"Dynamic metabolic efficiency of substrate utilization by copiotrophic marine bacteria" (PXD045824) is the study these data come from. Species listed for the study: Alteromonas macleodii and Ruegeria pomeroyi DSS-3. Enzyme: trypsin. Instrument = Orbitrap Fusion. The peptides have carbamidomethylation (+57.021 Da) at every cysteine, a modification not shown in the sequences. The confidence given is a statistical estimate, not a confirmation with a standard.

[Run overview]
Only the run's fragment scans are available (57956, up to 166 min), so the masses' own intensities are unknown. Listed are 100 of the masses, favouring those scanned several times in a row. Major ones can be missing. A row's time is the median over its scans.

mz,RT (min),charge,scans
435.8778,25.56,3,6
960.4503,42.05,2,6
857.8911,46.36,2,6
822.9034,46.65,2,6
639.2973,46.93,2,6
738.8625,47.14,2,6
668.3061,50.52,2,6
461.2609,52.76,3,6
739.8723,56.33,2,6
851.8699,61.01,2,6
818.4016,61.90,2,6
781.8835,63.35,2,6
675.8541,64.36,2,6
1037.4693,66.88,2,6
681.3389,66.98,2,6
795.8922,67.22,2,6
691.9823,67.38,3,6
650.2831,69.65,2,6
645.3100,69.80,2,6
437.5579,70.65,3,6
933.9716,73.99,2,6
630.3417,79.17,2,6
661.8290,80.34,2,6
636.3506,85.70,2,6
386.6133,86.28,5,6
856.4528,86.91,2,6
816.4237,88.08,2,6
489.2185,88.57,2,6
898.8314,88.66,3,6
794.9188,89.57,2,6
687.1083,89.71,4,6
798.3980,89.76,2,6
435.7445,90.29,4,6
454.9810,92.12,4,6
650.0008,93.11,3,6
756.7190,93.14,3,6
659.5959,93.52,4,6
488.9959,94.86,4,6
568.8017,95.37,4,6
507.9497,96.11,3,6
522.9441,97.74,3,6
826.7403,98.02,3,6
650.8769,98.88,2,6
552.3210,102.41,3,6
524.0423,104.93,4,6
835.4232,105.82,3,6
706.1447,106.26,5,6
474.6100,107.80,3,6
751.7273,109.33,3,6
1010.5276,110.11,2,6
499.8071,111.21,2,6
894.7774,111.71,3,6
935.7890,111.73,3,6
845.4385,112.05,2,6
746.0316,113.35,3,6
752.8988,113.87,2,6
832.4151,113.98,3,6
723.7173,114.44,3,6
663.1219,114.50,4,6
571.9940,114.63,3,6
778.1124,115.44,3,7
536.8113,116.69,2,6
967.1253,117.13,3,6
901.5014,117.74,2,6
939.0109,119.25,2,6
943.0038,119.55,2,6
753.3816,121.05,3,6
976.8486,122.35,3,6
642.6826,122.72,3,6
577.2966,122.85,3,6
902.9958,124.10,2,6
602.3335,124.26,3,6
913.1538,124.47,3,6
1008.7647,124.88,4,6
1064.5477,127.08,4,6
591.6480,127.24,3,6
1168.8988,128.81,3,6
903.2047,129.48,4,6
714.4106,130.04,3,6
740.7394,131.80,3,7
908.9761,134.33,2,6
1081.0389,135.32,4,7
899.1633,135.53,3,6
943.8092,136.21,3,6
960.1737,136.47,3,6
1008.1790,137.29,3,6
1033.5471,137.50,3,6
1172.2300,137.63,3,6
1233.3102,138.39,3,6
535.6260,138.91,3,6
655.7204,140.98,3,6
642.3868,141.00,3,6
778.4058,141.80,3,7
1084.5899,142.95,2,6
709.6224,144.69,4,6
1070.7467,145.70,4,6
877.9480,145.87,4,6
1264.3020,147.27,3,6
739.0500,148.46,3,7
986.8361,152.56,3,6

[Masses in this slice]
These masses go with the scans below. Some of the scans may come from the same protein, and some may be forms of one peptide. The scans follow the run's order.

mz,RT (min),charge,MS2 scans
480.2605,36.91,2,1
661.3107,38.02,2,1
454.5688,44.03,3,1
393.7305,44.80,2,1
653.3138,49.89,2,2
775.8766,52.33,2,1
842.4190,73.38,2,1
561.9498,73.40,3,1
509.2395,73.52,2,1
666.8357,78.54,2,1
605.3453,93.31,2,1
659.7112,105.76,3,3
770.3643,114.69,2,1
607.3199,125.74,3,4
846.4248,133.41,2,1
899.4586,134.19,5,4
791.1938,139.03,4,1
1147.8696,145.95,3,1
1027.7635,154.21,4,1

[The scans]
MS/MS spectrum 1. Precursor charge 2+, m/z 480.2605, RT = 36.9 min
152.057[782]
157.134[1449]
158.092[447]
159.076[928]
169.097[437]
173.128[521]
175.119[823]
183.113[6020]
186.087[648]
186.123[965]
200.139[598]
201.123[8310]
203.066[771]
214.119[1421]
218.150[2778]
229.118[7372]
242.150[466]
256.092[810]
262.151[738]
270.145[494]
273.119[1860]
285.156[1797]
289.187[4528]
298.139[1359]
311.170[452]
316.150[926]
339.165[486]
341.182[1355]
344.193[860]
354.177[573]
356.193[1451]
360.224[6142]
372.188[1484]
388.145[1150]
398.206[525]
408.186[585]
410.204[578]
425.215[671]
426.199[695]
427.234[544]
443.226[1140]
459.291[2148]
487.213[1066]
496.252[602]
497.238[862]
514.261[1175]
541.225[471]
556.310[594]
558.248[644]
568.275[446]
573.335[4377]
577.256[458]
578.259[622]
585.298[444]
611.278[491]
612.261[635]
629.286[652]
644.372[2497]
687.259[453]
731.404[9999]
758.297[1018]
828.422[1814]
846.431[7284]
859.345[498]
What it could be:
1. LDSANVAAAK | 99%
Protein: Bifunctional purine biosynthesis protein PurH (purH, Q5LN38)
Peak labels:
731.404	y8
201.123	a2
229.118	b2
846.431	y9
360.224	y4
289.187	y3
573.335	y6
218.150	y2
644.372	y7
459.291	y5
273.119	SAN internal
828.422	y9-H2O
285.156	ANV internal
372.188	SANV internal
356.193	ANVA internal
214.119	NV internal
298.139	b3-H2O
388.145	DSAN internal
186.123	NV-CO internal
159.076	SA internal
316.150	b3
203.066	DS internal
186.087	AN internal
200.139	y2-H2O
556.310	y6-NH3
242.150	VAA internal
158.092	AN-CO internal

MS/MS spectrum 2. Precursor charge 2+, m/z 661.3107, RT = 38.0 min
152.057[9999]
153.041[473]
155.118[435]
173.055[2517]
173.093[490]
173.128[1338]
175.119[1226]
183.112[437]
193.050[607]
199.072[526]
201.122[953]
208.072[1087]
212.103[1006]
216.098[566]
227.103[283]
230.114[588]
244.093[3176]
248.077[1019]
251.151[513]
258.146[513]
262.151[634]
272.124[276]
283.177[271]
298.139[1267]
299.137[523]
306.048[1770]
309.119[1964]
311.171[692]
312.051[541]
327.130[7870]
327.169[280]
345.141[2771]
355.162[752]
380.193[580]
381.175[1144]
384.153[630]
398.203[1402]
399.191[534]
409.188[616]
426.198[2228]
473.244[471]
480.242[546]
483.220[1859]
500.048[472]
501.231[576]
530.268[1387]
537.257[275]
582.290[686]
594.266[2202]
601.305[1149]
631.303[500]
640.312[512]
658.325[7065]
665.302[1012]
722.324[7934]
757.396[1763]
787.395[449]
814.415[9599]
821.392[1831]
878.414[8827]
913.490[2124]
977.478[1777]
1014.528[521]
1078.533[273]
What it could be:
1. DGATVGVGAGQM[+15.9949]SR | 99%
Protein: Bifunctional purine biosynthesis protein PurH (purH, Q5LN38)
Peak labels:
814.415	y9-CH4SO
878.414	y9
722.324	y7
327.130	b4-H2O
658.325	y7-CH4SO
244.093	b3
345.141	b4
173.055	b2
426.198	b5-H2O
594.266	y5
913.490	y10-CH4SO
483.220	b6-H2O
821.392	y8
977.478	y10
757.396	y8-CH4SO
530.268	y5-CH4SO
173.128	TV-CO internal
175.119	y1
601.305	y6-CH4SO
665.302	y6
212.103	GAT-H2O internal
201.122	TV internal
582.290	b7-H2O
262.151	y2
409.188	y3
230.114	GAT internal
501.231	b6
216.098	a3
480.242	y10-H2O 2+
1014.528	y11-CH4SO
258.146	TVG internal
173.093	AT internal
473.244	y4-CH4SO
183.112	TV-H2O internal
1078.533	y11

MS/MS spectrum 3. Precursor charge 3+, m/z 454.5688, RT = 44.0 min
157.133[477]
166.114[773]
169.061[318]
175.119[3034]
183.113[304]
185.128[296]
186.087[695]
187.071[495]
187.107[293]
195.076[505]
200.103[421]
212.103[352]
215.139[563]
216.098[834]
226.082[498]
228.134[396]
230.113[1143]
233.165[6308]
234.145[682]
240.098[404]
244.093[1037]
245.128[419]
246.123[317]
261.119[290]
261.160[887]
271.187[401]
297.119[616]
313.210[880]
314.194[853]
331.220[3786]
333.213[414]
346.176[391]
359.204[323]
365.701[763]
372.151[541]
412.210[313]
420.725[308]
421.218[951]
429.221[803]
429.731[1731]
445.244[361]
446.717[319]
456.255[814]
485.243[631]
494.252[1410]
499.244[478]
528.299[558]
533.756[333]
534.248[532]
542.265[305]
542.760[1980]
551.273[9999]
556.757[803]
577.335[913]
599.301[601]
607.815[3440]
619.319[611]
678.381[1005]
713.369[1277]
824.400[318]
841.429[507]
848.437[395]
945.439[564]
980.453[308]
What it could be:
1. FLNEQGQVDRR | 99%
Protein: Peptide deformylase-like (def-1, Q5LNI7)
Peak labels:
551.273	y9 2+
233.165	a2
331.220	y2
607.815	y10 2+
175.119	y1
542.760	y9-NH3 2+
429.731	y7 2+
494.252	y8 2+
713.369	y6-NH3
244.093	NE internal
421.218	y7-NH3 2+
261.160	b2
313.210	y2-H2O
314.194	y2-NH3
216.098	NE-CO internal
429.221	y3-NH3
166.114	y2 2+
365.701	y6 2+
186.087	QG internal
485.243	y8-H2O 2+
599.301	y10-NH3 2+
372.151	NEQ internal
841.429	y7-NH3
226.082	NE-H2O internal
228.134	LN internal
420.725	y7-H2O 2+
542.265	y9-H2O 2+

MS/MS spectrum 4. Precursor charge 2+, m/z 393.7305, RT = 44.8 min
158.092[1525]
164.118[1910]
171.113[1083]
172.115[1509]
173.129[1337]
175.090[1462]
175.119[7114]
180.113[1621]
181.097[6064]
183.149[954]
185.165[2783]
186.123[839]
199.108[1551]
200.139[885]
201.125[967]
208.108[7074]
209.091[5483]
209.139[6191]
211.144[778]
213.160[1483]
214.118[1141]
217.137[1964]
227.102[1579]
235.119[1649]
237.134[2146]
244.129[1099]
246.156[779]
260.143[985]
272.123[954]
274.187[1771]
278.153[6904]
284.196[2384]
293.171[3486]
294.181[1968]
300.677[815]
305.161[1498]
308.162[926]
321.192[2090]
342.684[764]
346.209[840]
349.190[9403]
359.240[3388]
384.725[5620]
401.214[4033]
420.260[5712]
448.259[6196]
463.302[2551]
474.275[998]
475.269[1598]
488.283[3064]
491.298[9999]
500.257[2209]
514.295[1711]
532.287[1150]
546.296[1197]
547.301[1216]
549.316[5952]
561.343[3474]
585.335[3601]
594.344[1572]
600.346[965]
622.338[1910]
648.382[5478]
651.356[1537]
What it could be:
1. QPIVAMK | 98%
Protein: Bifunctional purine biosynthesis protein PurH (purH, Q5LN38)
Peak labels:
491.298	b5-H2O
349.190	y3
208.108	b2-H2O
278.153	y2
448.259	y4
420.260	b4-H2O
384.725	prec-H2O 2+
209.091	b2-NH3
561.343	y5
284.196	IVA internal
321.192	b3-H2O
622.338	b6-H2O
260.143	y2-H2O

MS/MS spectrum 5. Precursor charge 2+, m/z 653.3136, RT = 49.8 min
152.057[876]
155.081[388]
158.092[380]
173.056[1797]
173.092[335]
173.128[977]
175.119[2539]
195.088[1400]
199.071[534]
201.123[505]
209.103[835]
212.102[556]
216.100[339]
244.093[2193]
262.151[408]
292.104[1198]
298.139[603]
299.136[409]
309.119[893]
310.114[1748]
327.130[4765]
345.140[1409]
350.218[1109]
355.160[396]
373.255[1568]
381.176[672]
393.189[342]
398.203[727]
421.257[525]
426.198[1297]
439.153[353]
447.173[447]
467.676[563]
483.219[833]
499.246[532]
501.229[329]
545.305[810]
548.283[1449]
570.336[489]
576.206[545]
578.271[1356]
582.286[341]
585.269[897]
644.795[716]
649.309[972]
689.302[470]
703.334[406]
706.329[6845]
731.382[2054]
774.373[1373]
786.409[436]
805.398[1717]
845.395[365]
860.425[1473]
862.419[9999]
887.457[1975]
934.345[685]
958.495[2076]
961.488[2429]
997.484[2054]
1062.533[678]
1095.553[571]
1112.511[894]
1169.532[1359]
Relative to scan 2, the neutral mass is about 15.99 Da lighter. Recurring here: that scan's b2, b3, b4, b6, y1 and y2. Moved by the same mass: that scan's y3 to 393.189, y5 to 578.271, y6 to 649.309, y7 to 706.329, y8 to 805.398.
What it could be:
1. DGATVGVGAGQMSR | 99%
Protein: Bifunctional purine biosynthesis protein PurH (purH, Q5LN38)
Peak labels:
862.419	y9
706.329	y7
327.130	b4-H2O
175.119	y1
961.488	y10
244.093	b3
173.056	b2
805.398	y8
345.140	b4
578.271	y5
426.198	b5-H2O
173.128	TV-CO internal
649.309	y6
483.219	b6-H2O
644.795	prec-NH3 2+
1062.533	y11
201.123	TV internal
689.302	y7-NH3
262.151	y2
155.081	AT-H2O internal
158.092	y1-NH3
845.395	y9-NH3
393.189	y3
582.286	b7-H2O
216.100	a3
173.092	AT internal
501.229	b6
Probably mixed in: HGDHEWGDVVR [z=2] - b2 195.088, b3 310.114, y3 373.255, b4 447.173, y5 545.305, y6 731.382, y7 860.425, b8 934.345, y8 997.484, y9 1112.511, y10 1169.532

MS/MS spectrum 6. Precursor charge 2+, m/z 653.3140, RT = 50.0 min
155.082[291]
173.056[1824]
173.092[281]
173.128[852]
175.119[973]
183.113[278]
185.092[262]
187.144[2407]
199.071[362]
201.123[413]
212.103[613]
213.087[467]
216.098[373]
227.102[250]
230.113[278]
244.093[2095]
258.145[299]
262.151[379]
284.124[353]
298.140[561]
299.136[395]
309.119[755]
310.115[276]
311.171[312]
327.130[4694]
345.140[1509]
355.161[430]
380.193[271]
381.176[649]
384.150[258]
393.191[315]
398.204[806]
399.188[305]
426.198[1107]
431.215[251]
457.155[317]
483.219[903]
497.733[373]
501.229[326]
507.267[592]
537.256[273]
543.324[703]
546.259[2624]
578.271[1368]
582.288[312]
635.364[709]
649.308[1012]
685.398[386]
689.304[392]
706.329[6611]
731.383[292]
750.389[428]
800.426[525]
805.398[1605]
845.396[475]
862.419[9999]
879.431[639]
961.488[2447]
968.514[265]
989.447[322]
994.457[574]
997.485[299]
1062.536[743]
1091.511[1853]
The same precursor as scan 5 and at about the same time. The peaks in common include scan 5's y3, y5, y6, y7, y8, y9, y10 and y11.
What it could be:
1. DGATVGVGAGQMSR | 99%
Protein: Bifunctional purine biosynthesis protein PurH (purH, Q5LN38)
Peak labels:
862.419	y9
706.329	y7
327.130	b4-H2O
961.488	y10
244.093	b3
173.056	b2
805.398	y8
345.140	b4
578.271	y5
426.198	b5-H2O
649.308	y6
175.119	y1
483.219	b6-H2O
173.128	TV-CO internal
1062.536	y11
212.103	GAT-H2O internal
845.396	y9-NH3
201.123	TV internal
689.304	y7-NH3
262.151	y2
216.098	a3
501.229	b6
393.191	y3
582.288	b7-H2O
258.145	TVG internal
155.082	AT-H2O internal
173.092	AT internal
183.113	TV-H2O internal
230.113	GAT internal
Probably mixed in: NREVM[+15.9949]GATNPADAAPGTIR [z=3] - y5 543.324, y7 685.398, y8 800.426, y10 968.514, b9 989.447

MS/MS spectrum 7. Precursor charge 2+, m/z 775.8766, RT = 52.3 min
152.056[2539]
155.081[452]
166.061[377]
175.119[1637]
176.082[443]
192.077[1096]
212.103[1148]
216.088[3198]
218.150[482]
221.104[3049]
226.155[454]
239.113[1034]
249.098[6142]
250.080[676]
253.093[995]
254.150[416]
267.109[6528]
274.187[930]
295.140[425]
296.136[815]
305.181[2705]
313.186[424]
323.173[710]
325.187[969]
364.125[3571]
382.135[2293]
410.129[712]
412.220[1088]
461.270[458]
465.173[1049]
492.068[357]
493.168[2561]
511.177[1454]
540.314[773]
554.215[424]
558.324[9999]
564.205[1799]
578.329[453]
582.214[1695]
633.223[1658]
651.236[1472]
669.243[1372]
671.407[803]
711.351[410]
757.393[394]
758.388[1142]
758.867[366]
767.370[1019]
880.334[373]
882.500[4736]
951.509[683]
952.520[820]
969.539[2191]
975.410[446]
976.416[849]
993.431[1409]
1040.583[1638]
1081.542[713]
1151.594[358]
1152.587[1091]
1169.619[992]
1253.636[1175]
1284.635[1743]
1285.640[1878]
What it could be:
1. EHDEASPNLPGVSAK | 99%
Protein: Peptide deformylase-like (def-1, Q5LNI7)
Peak labels:
558.324	y6
267.109	b2
249.098	b2-H2O
882.500	y9
364.125	b3-H2O
305.181	y3
493.168	b4-H2O
382.135	b3
969.539	y10
1285.640	y13 M+1
564.205	b5-H2O
1284.635	y13
582.214	b5
1040.583	y11
651.236	b6-H2O
511.177	b4
993.431	b9
669.243	b6
212.103	PN internal
1152.587	y12-NH3
412.220	SPNL internal
239.113	a2
767.370	prec-NH3 2+
253.093	HD internal
1169.619	y12
325.187	PNL internal
952.520	y10-NH3
671.407	y7
540.314	y6-H2O
218.150	y2
461.270	y5
578.329	PNLPGV internal
155.081	PG internal
975.410	b9-H2O
554.215	a5
254.150	PGV internal
711.351	y14 2+
880.334	b8
1151.594	y12-H2O

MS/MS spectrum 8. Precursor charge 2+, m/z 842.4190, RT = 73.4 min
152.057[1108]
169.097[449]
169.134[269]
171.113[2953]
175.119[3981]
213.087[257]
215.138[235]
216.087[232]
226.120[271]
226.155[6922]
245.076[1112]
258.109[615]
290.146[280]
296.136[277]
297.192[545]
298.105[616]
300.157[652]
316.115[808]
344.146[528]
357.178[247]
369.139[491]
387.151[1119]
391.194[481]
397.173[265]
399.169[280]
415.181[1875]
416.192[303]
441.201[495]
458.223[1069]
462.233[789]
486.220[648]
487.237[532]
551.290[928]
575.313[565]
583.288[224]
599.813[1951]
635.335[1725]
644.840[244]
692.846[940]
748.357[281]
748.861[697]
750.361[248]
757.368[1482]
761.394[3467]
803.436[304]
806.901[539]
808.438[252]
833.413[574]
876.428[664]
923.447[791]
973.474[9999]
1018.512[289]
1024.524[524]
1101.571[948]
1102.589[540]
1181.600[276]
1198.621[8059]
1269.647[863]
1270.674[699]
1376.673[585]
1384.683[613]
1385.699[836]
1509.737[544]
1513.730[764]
What it could be:
1. AVEDAPKPDWLATDR | 99%
Protein: Xanthine dehydrogenase, A subunit (xdhA, Q5LVP6)
Peak labels:
973.474	y8
1198.621	y10
226.155	PK internal
175.119	y1
761.394	y6
171.113	b2
599.813	y10 2+
415.181	b4
635.335	y11 2+
757.368	y13 2+
245.076	ED internal
458.223	a5
1101.571	y9
692.846	y12 2+
551.290	y9 2+
1269.647	y11
316.115	EDA internal
923.447	b9
462.233	y4
1513.730	y13
748.861	y13-NH3 2+
876.428	y7
300.157	b3
486.220	b5
298.105	EDA-H2O internal
1384.683	y12
1376.673	b13-H2O
833.413	prec-H2O 2+
575.313	y5
297.192	APK internal
1509.737	b14
806.901	y14 2+
487.237	y8 2+
344.146	VED internal
391.194	y3
169.097	AP internal
748.357	y13-H2O 2+
290.146	y2
399.169	PDW internal
1181.600	y10-NH3
397.173	b4-H2O
213.087	PD internal
583.288	PDWLA internal

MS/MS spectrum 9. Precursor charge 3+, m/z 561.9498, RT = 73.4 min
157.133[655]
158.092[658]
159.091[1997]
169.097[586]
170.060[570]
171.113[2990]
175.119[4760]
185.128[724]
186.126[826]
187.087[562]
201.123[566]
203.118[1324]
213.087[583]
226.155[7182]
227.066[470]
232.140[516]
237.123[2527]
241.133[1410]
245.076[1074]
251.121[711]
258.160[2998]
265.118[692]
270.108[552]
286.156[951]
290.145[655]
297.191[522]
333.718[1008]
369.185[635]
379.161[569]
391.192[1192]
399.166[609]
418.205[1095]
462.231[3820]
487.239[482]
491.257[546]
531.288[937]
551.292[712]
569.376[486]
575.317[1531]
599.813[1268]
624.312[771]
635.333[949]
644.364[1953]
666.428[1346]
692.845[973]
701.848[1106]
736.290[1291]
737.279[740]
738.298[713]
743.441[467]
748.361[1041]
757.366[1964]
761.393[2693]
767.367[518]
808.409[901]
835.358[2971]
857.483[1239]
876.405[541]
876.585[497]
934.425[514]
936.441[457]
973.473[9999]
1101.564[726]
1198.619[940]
Same neutral mass as scan 8, at another charge and at about the same time. The peaks in common include scan 8's y8 2+, y9, y9 2+, y10, y10 2+, y11 2+, y12 2+ and y13 2+.
What it could be:
1. AVEDAPKPDWLATDR | 99%
Protein: Xanthine dehydrogenase, A subunit (xdhA, Q5LVP6)
Peak labels:
973.473	y8
226.155	PK internal
175.119	y1
462.231	y4
171.113	b2
761.393	y6
159.091	W immonium
757.366	y13 2+
575.317	y5
599.813	y10 2+
391.192	y3
245.076	ED internal
748.361	y13-H2O 2+
692.845	y12 2+
635.333	y11 2+
1198.619	y10
624.312	PKPDW internal
1101.564	y9
185.128	LA internal
551.292	y9 2+
158.092	y1-NH3
157.133	LA-CO internal
290.145	y2
399.166	PDW internal
169.097	AP internal
213.087	PD internal
297.191	APK internal
487.239	y8 2+
227.066	ED-H2O internal

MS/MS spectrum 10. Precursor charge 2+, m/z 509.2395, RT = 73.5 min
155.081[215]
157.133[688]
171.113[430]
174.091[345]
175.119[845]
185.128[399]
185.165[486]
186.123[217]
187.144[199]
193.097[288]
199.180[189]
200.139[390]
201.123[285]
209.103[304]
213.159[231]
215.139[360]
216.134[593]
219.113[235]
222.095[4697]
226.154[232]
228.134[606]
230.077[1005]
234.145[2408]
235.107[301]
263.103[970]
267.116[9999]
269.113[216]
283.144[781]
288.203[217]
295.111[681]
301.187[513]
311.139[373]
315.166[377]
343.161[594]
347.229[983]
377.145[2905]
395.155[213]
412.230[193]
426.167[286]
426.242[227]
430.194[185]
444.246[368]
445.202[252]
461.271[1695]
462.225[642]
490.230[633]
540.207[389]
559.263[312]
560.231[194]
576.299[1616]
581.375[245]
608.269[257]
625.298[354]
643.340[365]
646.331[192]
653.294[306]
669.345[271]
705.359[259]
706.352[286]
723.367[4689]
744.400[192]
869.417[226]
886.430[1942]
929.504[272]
What it could be:
1. MYFDNLSK | 99%
Protein: Peptide deformylase-like (def-1, Q5LNI7)
Peak labels:
267.116	a2
723.367	y6
377.145	FDN internal
234.145	y2
886.430	y7
461.271	y4
576.299	y5
230.077	DN internal
347.229	y3
263.103	FD internal
283.144	YF-CO internal
295.111	b2
490.230	FDNL internal
228.134	NL internal
343.161	DNL internal
216.134	y2-H2O
200.139	NL-CO internal
540.207	YFDN internal
315.166	NLS internal
311.139	YF internal
444.246	y4-NH3
235.107	FD-CO internal
426.167	YFD internal
201.123	LS internal
705.359	y6-H2O
430.194	DNLS internal

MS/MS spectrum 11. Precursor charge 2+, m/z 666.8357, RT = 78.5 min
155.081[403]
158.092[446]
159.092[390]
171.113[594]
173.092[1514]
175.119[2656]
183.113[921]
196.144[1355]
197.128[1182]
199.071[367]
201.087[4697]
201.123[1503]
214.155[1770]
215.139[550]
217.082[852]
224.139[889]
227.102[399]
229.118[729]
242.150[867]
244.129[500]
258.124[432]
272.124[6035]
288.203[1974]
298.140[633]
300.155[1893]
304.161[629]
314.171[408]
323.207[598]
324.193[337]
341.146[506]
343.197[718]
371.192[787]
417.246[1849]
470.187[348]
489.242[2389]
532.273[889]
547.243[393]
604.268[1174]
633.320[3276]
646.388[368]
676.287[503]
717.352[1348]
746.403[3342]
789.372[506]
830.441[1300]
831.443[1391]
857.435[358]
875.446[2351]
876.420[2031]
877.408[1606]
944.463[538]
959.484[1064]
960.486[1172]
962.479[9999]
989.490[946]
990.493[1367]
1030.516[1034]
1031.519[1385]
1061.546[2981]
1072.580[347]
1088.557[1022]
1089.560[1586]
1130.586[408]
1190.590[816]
What it could be:
1. AAEVSEITDEIR | 99%
Protein: Peptide deformylase-like (def-1, Q5LNI7)
Peak labels:
962.479	y8
272.124	b3
746.403	y6
633.320	y5
1061.546	y9
175.119	y1
875.446	y7
288.203	y2
417.246	y3
201.123	EV-CO internal
197.128	IT-H2O internal
532.273	y4
217.082	SE internal
1190.590	y10
371.192	b4
229.118	EV internal
343.197	a4
215.139	IT internal
944.463	y8-H2O
244.129	a3
158.092	y1-NH3
199.071	SE-H2O internal
857.435	y7-H2O
Probably mixed in: AEVAELLDGQER [z=2] - b2 201.087, b3 300.155, y2 304.161, y4 489.242, y5 604.268, y6 717.352, y7 830.441, y8 959.484, y9 1030.516

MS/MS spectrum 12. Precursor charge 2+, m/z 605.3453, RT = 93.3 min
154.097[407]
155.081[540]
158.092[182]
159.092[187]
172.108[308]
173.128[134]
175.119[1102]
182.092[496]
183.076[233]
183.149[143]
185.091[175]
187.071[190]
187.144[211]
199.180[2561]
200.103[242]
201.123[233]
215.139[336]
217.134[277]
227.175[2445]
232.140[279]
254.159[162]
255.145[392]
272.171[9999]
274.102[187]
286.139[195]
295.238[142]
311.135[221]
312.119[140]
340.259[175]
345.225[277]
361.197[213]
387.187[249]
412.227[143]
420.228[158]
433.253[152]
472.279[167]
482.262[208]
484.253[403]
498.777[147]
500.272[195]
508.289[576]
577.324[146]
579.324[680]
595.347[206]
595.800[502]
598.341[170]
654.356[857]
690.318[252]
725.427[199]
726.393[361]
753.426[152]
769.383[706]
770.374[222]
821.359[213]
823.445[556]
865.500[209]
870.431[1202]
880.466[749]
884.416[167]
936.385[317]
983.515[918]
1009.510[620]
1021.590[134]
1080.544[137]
What it could be:
1. LLLTDGLPDPR | 99%
Protein: Bifunctional purine biosynthesis protein PurH (purH, Q5LN38)
Peak labels:
272.171	y2
199.180	a2
227.175	b2
870.431	y8
175.119	y1
983.515	y9
654.356	y6
769.383	y7
579.324	y5-H2O
484.253	y4
255.145	y2-NH3
215.139	LT internal
387.187	LTDG internal
187.144	LT-CO internal
595.347	b6-H2O
286.139	DGL internal
274.102	TDG internal
158.092	y1-NH3
340.259	b3
254.159	y2-H2O
Probably mixed in: APIRDSLKDMAEEWR [z=3] - y2 361.197, y5 690.318, b7 753.426, y6 821.359, y7 936.385

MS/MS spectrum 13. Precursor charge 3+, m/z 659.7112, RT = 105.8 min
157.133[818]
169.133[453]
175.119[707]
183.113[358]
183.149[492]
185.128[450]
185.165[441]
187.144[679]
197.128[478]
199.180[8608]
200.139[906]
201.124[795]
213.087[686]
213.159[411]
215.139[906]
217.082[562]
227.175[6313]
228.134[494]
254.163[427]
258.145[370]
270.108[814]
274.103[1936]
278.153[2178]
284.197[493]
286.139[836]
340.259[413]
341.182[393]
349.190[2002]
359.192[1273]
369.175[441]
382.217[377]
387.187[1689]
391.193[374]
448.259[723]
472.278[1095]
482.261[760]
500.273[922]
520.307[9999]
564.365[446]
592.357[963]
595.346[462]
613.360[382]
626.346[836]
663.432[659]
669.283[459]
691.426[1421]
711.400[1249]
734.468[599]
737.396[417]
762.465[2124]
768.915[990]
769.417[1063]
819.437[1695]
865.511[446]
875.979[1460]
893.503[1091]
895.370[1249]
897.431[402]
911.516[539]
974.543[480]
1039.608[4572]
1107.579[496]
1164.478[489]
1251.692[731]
Compared with scan 12, this peptide measures about 767.44 Da heavier. The peaks in common include that scan's b2 and b3. Moved by the same mass: scan 12's y2 to 1039.608 (y9 here), y4 to 1251.692 (y11 here).
What it could be:
1. LLLTDGLPDPRQPIVAMK | 99%
Protein: Bifunctional purine biosynthesis protein PurH (purH, Q5LN38)
Peak labels:
520.307	y9 2+
199.180	a2
227.175	b2
1039.608	y9
278.153	y2
349.190	y3
274.103	TDG internal
819.437	y15 2+
387.187	LTDG internal
875.979	y16 2+
691.426	PRQPIV internal
711.400	y13 2+
769.417	y14 2+ M+1
768.915	y14 2+
592.357	PRQPI internal
215.139	LT internal
286.139	DGL internal
626.346	y11 2+
1251.692	y11
448.259	y4
213.087	PD internal
187.144	LT-CO internal
217.082	TD internal
284.197	IVA internal
197.128	LT-H2O internal
595.346	b6-H2O
185.165	IV-CO internal
254.163	PR internal
340.259	b3
213.159	IV internal
613.360	b6
382.217	PRQ internal

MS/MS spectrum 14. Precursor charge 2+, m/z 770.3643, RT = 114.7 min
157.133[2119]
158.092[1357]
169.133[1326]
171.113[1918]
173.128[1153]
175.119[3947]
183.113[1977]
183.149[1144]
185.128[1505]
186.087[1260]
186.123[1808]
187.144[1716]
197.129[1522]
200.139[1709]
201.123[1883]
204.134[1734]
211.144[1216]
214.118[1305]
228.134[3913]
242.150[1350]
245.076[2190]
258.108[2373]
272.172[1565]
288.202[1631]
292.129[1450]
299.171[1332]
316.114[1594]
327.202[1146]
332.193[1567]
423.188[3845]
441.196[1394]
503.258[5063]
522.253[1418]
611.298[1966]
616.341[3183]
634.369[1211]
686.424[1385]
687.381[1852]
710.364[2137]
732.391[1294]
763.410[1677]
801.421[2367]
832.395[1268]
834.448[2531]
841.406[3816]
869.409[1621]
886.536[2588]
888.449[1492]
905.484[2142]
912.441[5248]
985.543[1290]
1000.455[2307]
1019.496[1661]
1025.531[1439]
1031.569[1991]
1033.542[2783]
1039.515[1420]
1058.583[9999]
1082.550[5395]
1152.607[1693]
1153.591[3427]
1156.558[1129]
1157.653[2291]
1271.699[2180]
What it could be:
1. AADEAGLAMVFTGMR | 90%
Protein: Bifunctional purine biosynthesis protein PurH (purH, Q5LN38)
Peak labels:
1082.550	y10
912.441	y8
175.119	y1
841.406	y7
1153.591	y11
258.108	b3
710.364	y6
611.298	y5
316.114	ADE internal
1025.531	y9
158.092	y1-NH3
242.150	AGL internal
Probably mixed in: AIAAHGLEAAQYQVALKQVEALNALGNGAGK [z=4] - b2 185.128, y2 204.134, b4 327.202, y4 332.193, y6 503.258, y7 616.341, b7 634.369, y8 687.381, b8 763.410, y9 801.421, b9 834.448, b10 905.484, y11 985.543, b11 1033.542

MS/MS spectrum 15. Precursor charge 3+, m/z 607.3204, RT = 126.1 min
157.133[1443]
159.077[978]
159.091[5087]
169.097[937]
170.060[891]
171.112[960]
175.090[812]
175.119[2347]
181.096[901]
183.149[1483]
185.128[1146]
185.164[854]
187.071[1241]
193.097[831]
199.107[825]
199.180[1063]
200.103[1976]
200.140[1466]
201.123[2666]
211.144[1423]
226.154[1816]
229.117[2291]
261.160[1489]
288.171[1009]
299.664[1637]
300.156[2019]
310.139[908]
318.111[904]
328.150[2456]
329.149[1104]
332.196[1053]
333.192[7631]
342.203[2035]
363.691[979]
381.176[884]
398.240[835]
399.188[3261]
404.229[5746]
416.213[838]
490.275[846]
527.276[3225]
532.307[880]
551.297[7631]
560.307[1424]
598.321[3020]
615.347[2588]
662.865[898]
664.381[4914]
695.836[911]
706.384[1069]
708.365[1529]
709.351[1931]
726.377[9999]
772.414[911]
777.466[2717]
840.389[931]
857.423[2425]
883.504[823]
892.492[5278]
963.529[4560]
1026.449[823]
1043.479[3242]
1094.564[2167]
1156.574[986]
What it could be:
1. KAPTEAQMADLLFAWK | 99%
Protein: Bifunctional purine biosynthesis protein PurH (purH, Q5LN38)
Peak labels:
726.377	b7
333.192	y2
551.297	y4
404.229	y3
892.492	y7
159.091	W immonium
664.381	y5
963.529	y8
399.188	APTE internal
1043.479	b10
527.276	b5
598.321	b6
777.466	y6
201.123	DL-CO internal
328.150	PTE internal
857.423	b8
229.117	DL internal
1094.564	y9
342.203	DLL internal
300.156	ADL internal
200.103	AQ internal
709.351	b7-NH3
299.664	b6 2+
708.365	b7-H2O
261.160	LF internal
200.140	b2
187.071	AD internal
332.196	LFA internal
1156.574	b11
363.691	b7 2+
159.077	AD-CO internal
171.112	PT-CO internal
169.097	AP internal
840.389	b8-NH3
310.139	PTE-H2O internal
318.111	MAD internal
181.096	PT-H2O internal
398.240	b4
199.107	PT internal
1026.449	b10-NH3

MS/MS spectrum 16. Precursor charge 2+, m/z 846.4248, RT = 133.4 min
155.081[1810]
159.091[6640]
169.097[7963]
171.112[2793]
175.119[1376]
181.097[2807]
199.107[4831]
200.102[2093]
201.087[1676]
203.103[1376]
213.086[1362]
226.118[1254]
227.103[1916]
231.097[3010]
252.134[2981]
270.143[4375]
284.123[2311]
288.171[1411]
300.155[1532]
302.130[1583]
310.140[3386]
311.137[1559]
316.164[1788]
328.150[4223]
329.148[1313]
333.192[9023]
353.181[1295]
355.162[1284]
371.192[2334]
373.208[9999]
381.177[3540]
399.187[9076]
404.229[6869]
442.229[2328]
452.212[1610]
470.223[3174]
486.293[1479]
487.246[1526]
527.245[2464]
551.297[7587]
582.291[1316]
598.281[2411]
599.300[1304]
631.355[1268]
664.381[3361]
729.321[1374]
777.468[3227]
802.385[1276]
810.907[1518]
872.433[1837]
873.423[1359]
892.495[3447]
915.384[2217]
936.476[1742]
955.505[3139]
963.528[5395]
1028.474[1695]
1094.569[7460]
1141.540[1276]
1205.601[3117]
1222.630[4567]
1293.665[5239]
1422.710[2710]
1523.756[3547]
Against scan 15, the neutral mass is about 128.10 Da lighter. Recurring here: that scan's y2, y3, y4, y5, y6, y7, y8 and y9. Moved by the same mass: that scan's b4 to 270.143 (b3 here), b6 to 470.223 (b5 here), b7 to 598.281 (b6 here), b8 to 729.321 (b7 here), b10 to 915.384 (b9 here).
What it could be:
1. APTEAQMADLLFAWK | 99%
Protein: Bifunctional purine biosynthesis protein PurH (purH, Q5LN38)
Peak labels:
399.187	b4
333.192	y2
169.097	b2
551.297	y4
1094.569	y9
404.229	y3
159.091	W immonium
963.528	y8
1293.665	y11
199.107	PT internal
1222.630	y10
270.143	b3
328.150	PTE internal
1523.756	y13
381.177	b4-H2O
892.495	y7
310.140	PTE-H2O internal
664.381	y5
777.468	y6
470.223	b5
1205.601	y10-NH3
231.097	TE internal
252.134	b3-H2O
181.097	PT-H2O internal
171.112	PT-CO internal
1422.710	y12
527.245	PTEAQ internal
598.281	b6
371.192	a4
442.229	a5
915.384	b9
200.102	AQ internal
316.164	y2-NH3
1028.474	b10
201.087	EA internal
452.212	b5-H2O
311.137	EAQ-H2O internal
300.155	ADL internal
810.907	y14 2+
203.103	TE-CO internal
729.321	b7
213.086	TE-H2O internal
329.148	EAQ internal

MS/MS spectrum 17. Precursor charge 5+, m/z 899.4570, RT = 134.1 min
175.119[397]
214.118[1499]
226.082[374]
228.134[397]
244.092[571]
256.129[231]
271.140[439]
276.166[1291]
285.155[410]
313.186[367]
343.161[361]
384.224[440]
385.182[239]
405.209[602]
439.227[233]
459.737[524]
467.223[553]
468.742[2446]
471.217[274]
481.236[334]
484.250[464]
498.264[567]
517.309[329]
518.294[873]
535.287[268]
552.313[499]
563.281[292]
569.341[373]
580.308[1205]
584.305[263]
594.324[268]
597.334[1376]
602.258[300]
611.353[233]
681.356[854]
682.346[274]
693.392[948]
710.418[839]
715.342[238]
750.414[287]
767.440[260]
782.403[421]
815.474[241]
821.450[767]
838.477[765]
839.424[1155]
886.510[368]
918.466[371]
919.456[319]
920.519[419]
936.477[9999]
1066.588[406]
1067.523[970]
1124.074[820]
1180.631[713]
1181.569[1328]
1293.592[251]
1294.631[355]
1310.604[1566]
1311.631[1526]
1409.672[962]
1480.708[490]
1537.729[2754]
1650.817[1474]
What it could be: unassigned

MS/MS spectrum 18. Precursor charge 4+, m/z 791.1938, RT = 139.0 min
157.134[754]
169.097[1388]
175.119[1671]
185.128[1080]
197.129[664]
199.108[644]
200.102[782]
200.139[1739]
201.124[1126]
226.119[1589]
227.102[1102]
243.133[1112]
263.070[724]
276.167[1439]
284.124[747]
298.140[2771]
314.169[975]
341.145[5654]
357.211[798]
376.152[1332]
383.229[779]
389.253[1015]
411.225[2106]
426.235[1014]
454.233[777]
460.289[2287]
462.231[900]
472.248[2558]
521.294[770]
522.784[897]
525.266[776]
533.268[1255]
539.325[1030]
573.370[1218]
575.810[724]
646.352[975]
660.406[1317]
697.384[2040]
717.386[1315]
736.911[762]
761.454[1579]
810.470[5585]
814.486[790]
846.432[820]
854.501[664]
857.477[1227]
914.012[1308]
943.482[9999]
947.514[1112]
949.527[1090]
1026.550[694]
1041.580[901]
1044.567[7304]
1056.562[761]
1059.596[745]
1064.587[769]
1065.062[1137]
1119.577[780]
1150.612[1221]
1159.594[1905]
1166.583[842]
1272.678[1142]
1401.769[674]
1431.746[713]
What it could be: unidentified

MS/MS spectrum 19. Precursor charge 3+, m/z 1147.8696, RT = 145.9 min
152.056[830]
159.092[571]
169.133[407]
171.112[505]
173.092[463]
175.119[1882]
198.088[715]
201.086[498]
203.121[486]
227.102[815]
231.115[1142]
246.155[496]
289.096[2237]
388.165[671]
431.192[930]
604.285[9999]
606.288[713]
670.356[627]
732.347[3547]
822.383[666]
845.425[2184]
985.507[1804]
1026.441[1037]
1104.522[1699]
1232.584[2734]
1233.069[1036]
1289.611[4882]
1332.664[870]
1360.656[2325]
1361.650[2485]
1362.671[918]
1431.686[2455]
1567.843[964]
What it could be:
1. GCAVASDAFFPFADGLLEAAAAGGACVIQPGGSMR | 90%
Protein: Bifunctional purine biosynthesis protein PurH (purH, Q5LN38)
Peak labels:
604.285	y6
1289.611	y13
732.347	y7
1232.584	y12
1361.650	y14 M+1
1431.686	y15
1360.656	y14
289.096	b3
845.425	y8
175.119	y1
1104.522	y10
1026.441	b10
431.192	PFAD internal
388.165	b4
171.112	AV internal
201.086	EA internal
173.092	EA-CO internal

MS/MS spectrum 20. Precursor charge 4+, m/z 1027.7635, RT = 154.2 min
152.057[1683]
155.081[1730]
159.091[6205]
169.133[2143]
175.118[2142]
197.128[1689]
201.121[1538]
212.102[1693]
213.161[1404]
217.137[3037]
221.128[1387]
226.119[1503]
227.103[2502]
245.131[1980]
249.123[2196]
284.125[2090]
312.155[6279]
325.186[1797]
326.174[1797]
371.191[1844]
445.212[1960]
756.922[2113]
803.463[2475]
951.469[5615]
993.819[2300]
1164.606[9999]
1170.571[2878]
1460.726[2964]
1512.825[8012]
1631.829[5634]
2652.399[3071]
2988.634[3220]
What it could be: unidentified

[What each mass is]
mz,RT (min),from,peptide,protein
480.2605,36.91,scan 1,LDSANVAAAK,purH
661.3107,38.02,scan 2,DGATVGVGAGQM[+15.9949]SR,purH
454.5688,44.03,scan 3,FLNEQGQVDRR,def-1
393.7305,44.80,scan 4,QPIVAMK,purH
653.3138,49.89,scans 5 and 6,DGATVGVGAGQMSR,purH
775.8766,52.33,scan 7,EHDEASPNLPGVSAK,def-1
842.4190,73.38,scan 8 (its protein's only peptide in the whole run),AVEDAPKPDWLATDR,xdhA (rests on one peptide)
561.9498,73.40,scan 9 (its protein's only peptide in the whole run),AVEDAPKPDWLATDR,xdhA (rests on one peptide)
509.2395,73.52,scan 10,MYFDNLSK,def-1
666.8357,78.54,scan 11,AAEVSEITDEIR,def-1
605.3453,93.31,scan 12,LLLTDGLPDPR,purH
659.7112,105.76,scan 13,LLLTDGLPDPRQPIVAMK,purH
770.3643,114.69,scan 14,AADEAGLAMVFTGMR,purH
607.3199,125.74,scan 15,KAPTEAQMADLLFAWK,purH
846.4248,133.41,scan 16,APTEAQMADLLFAWK,purH
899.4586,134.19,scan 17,unassigned,-
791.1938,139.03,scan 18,unassigned,-
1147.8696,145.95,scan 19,GCAVASDAFFPFADGLLEAAAAGGACVIQPGGSMR,purH
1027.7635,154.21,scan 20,unassigned,-

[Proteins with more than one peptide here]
- Scans 1, 2, 4, 5, 6, 12, 13, 14, 15, 16 and 19: 9 peptides of Bifunctional purine biosynthesis protein PurH (purH, Q5LN38). These scans cover residues 356-373, 400-415, 430-453, 470-504 and 511-525 of its 529 residues.
- Scans 3, 7, 10 and 11: 4 peptides of Peptide deformylase-like (def-1, Q5LNI7). These scans cover residues 18-29, 87-101, 112-122 and 143-150 of its 165 residues.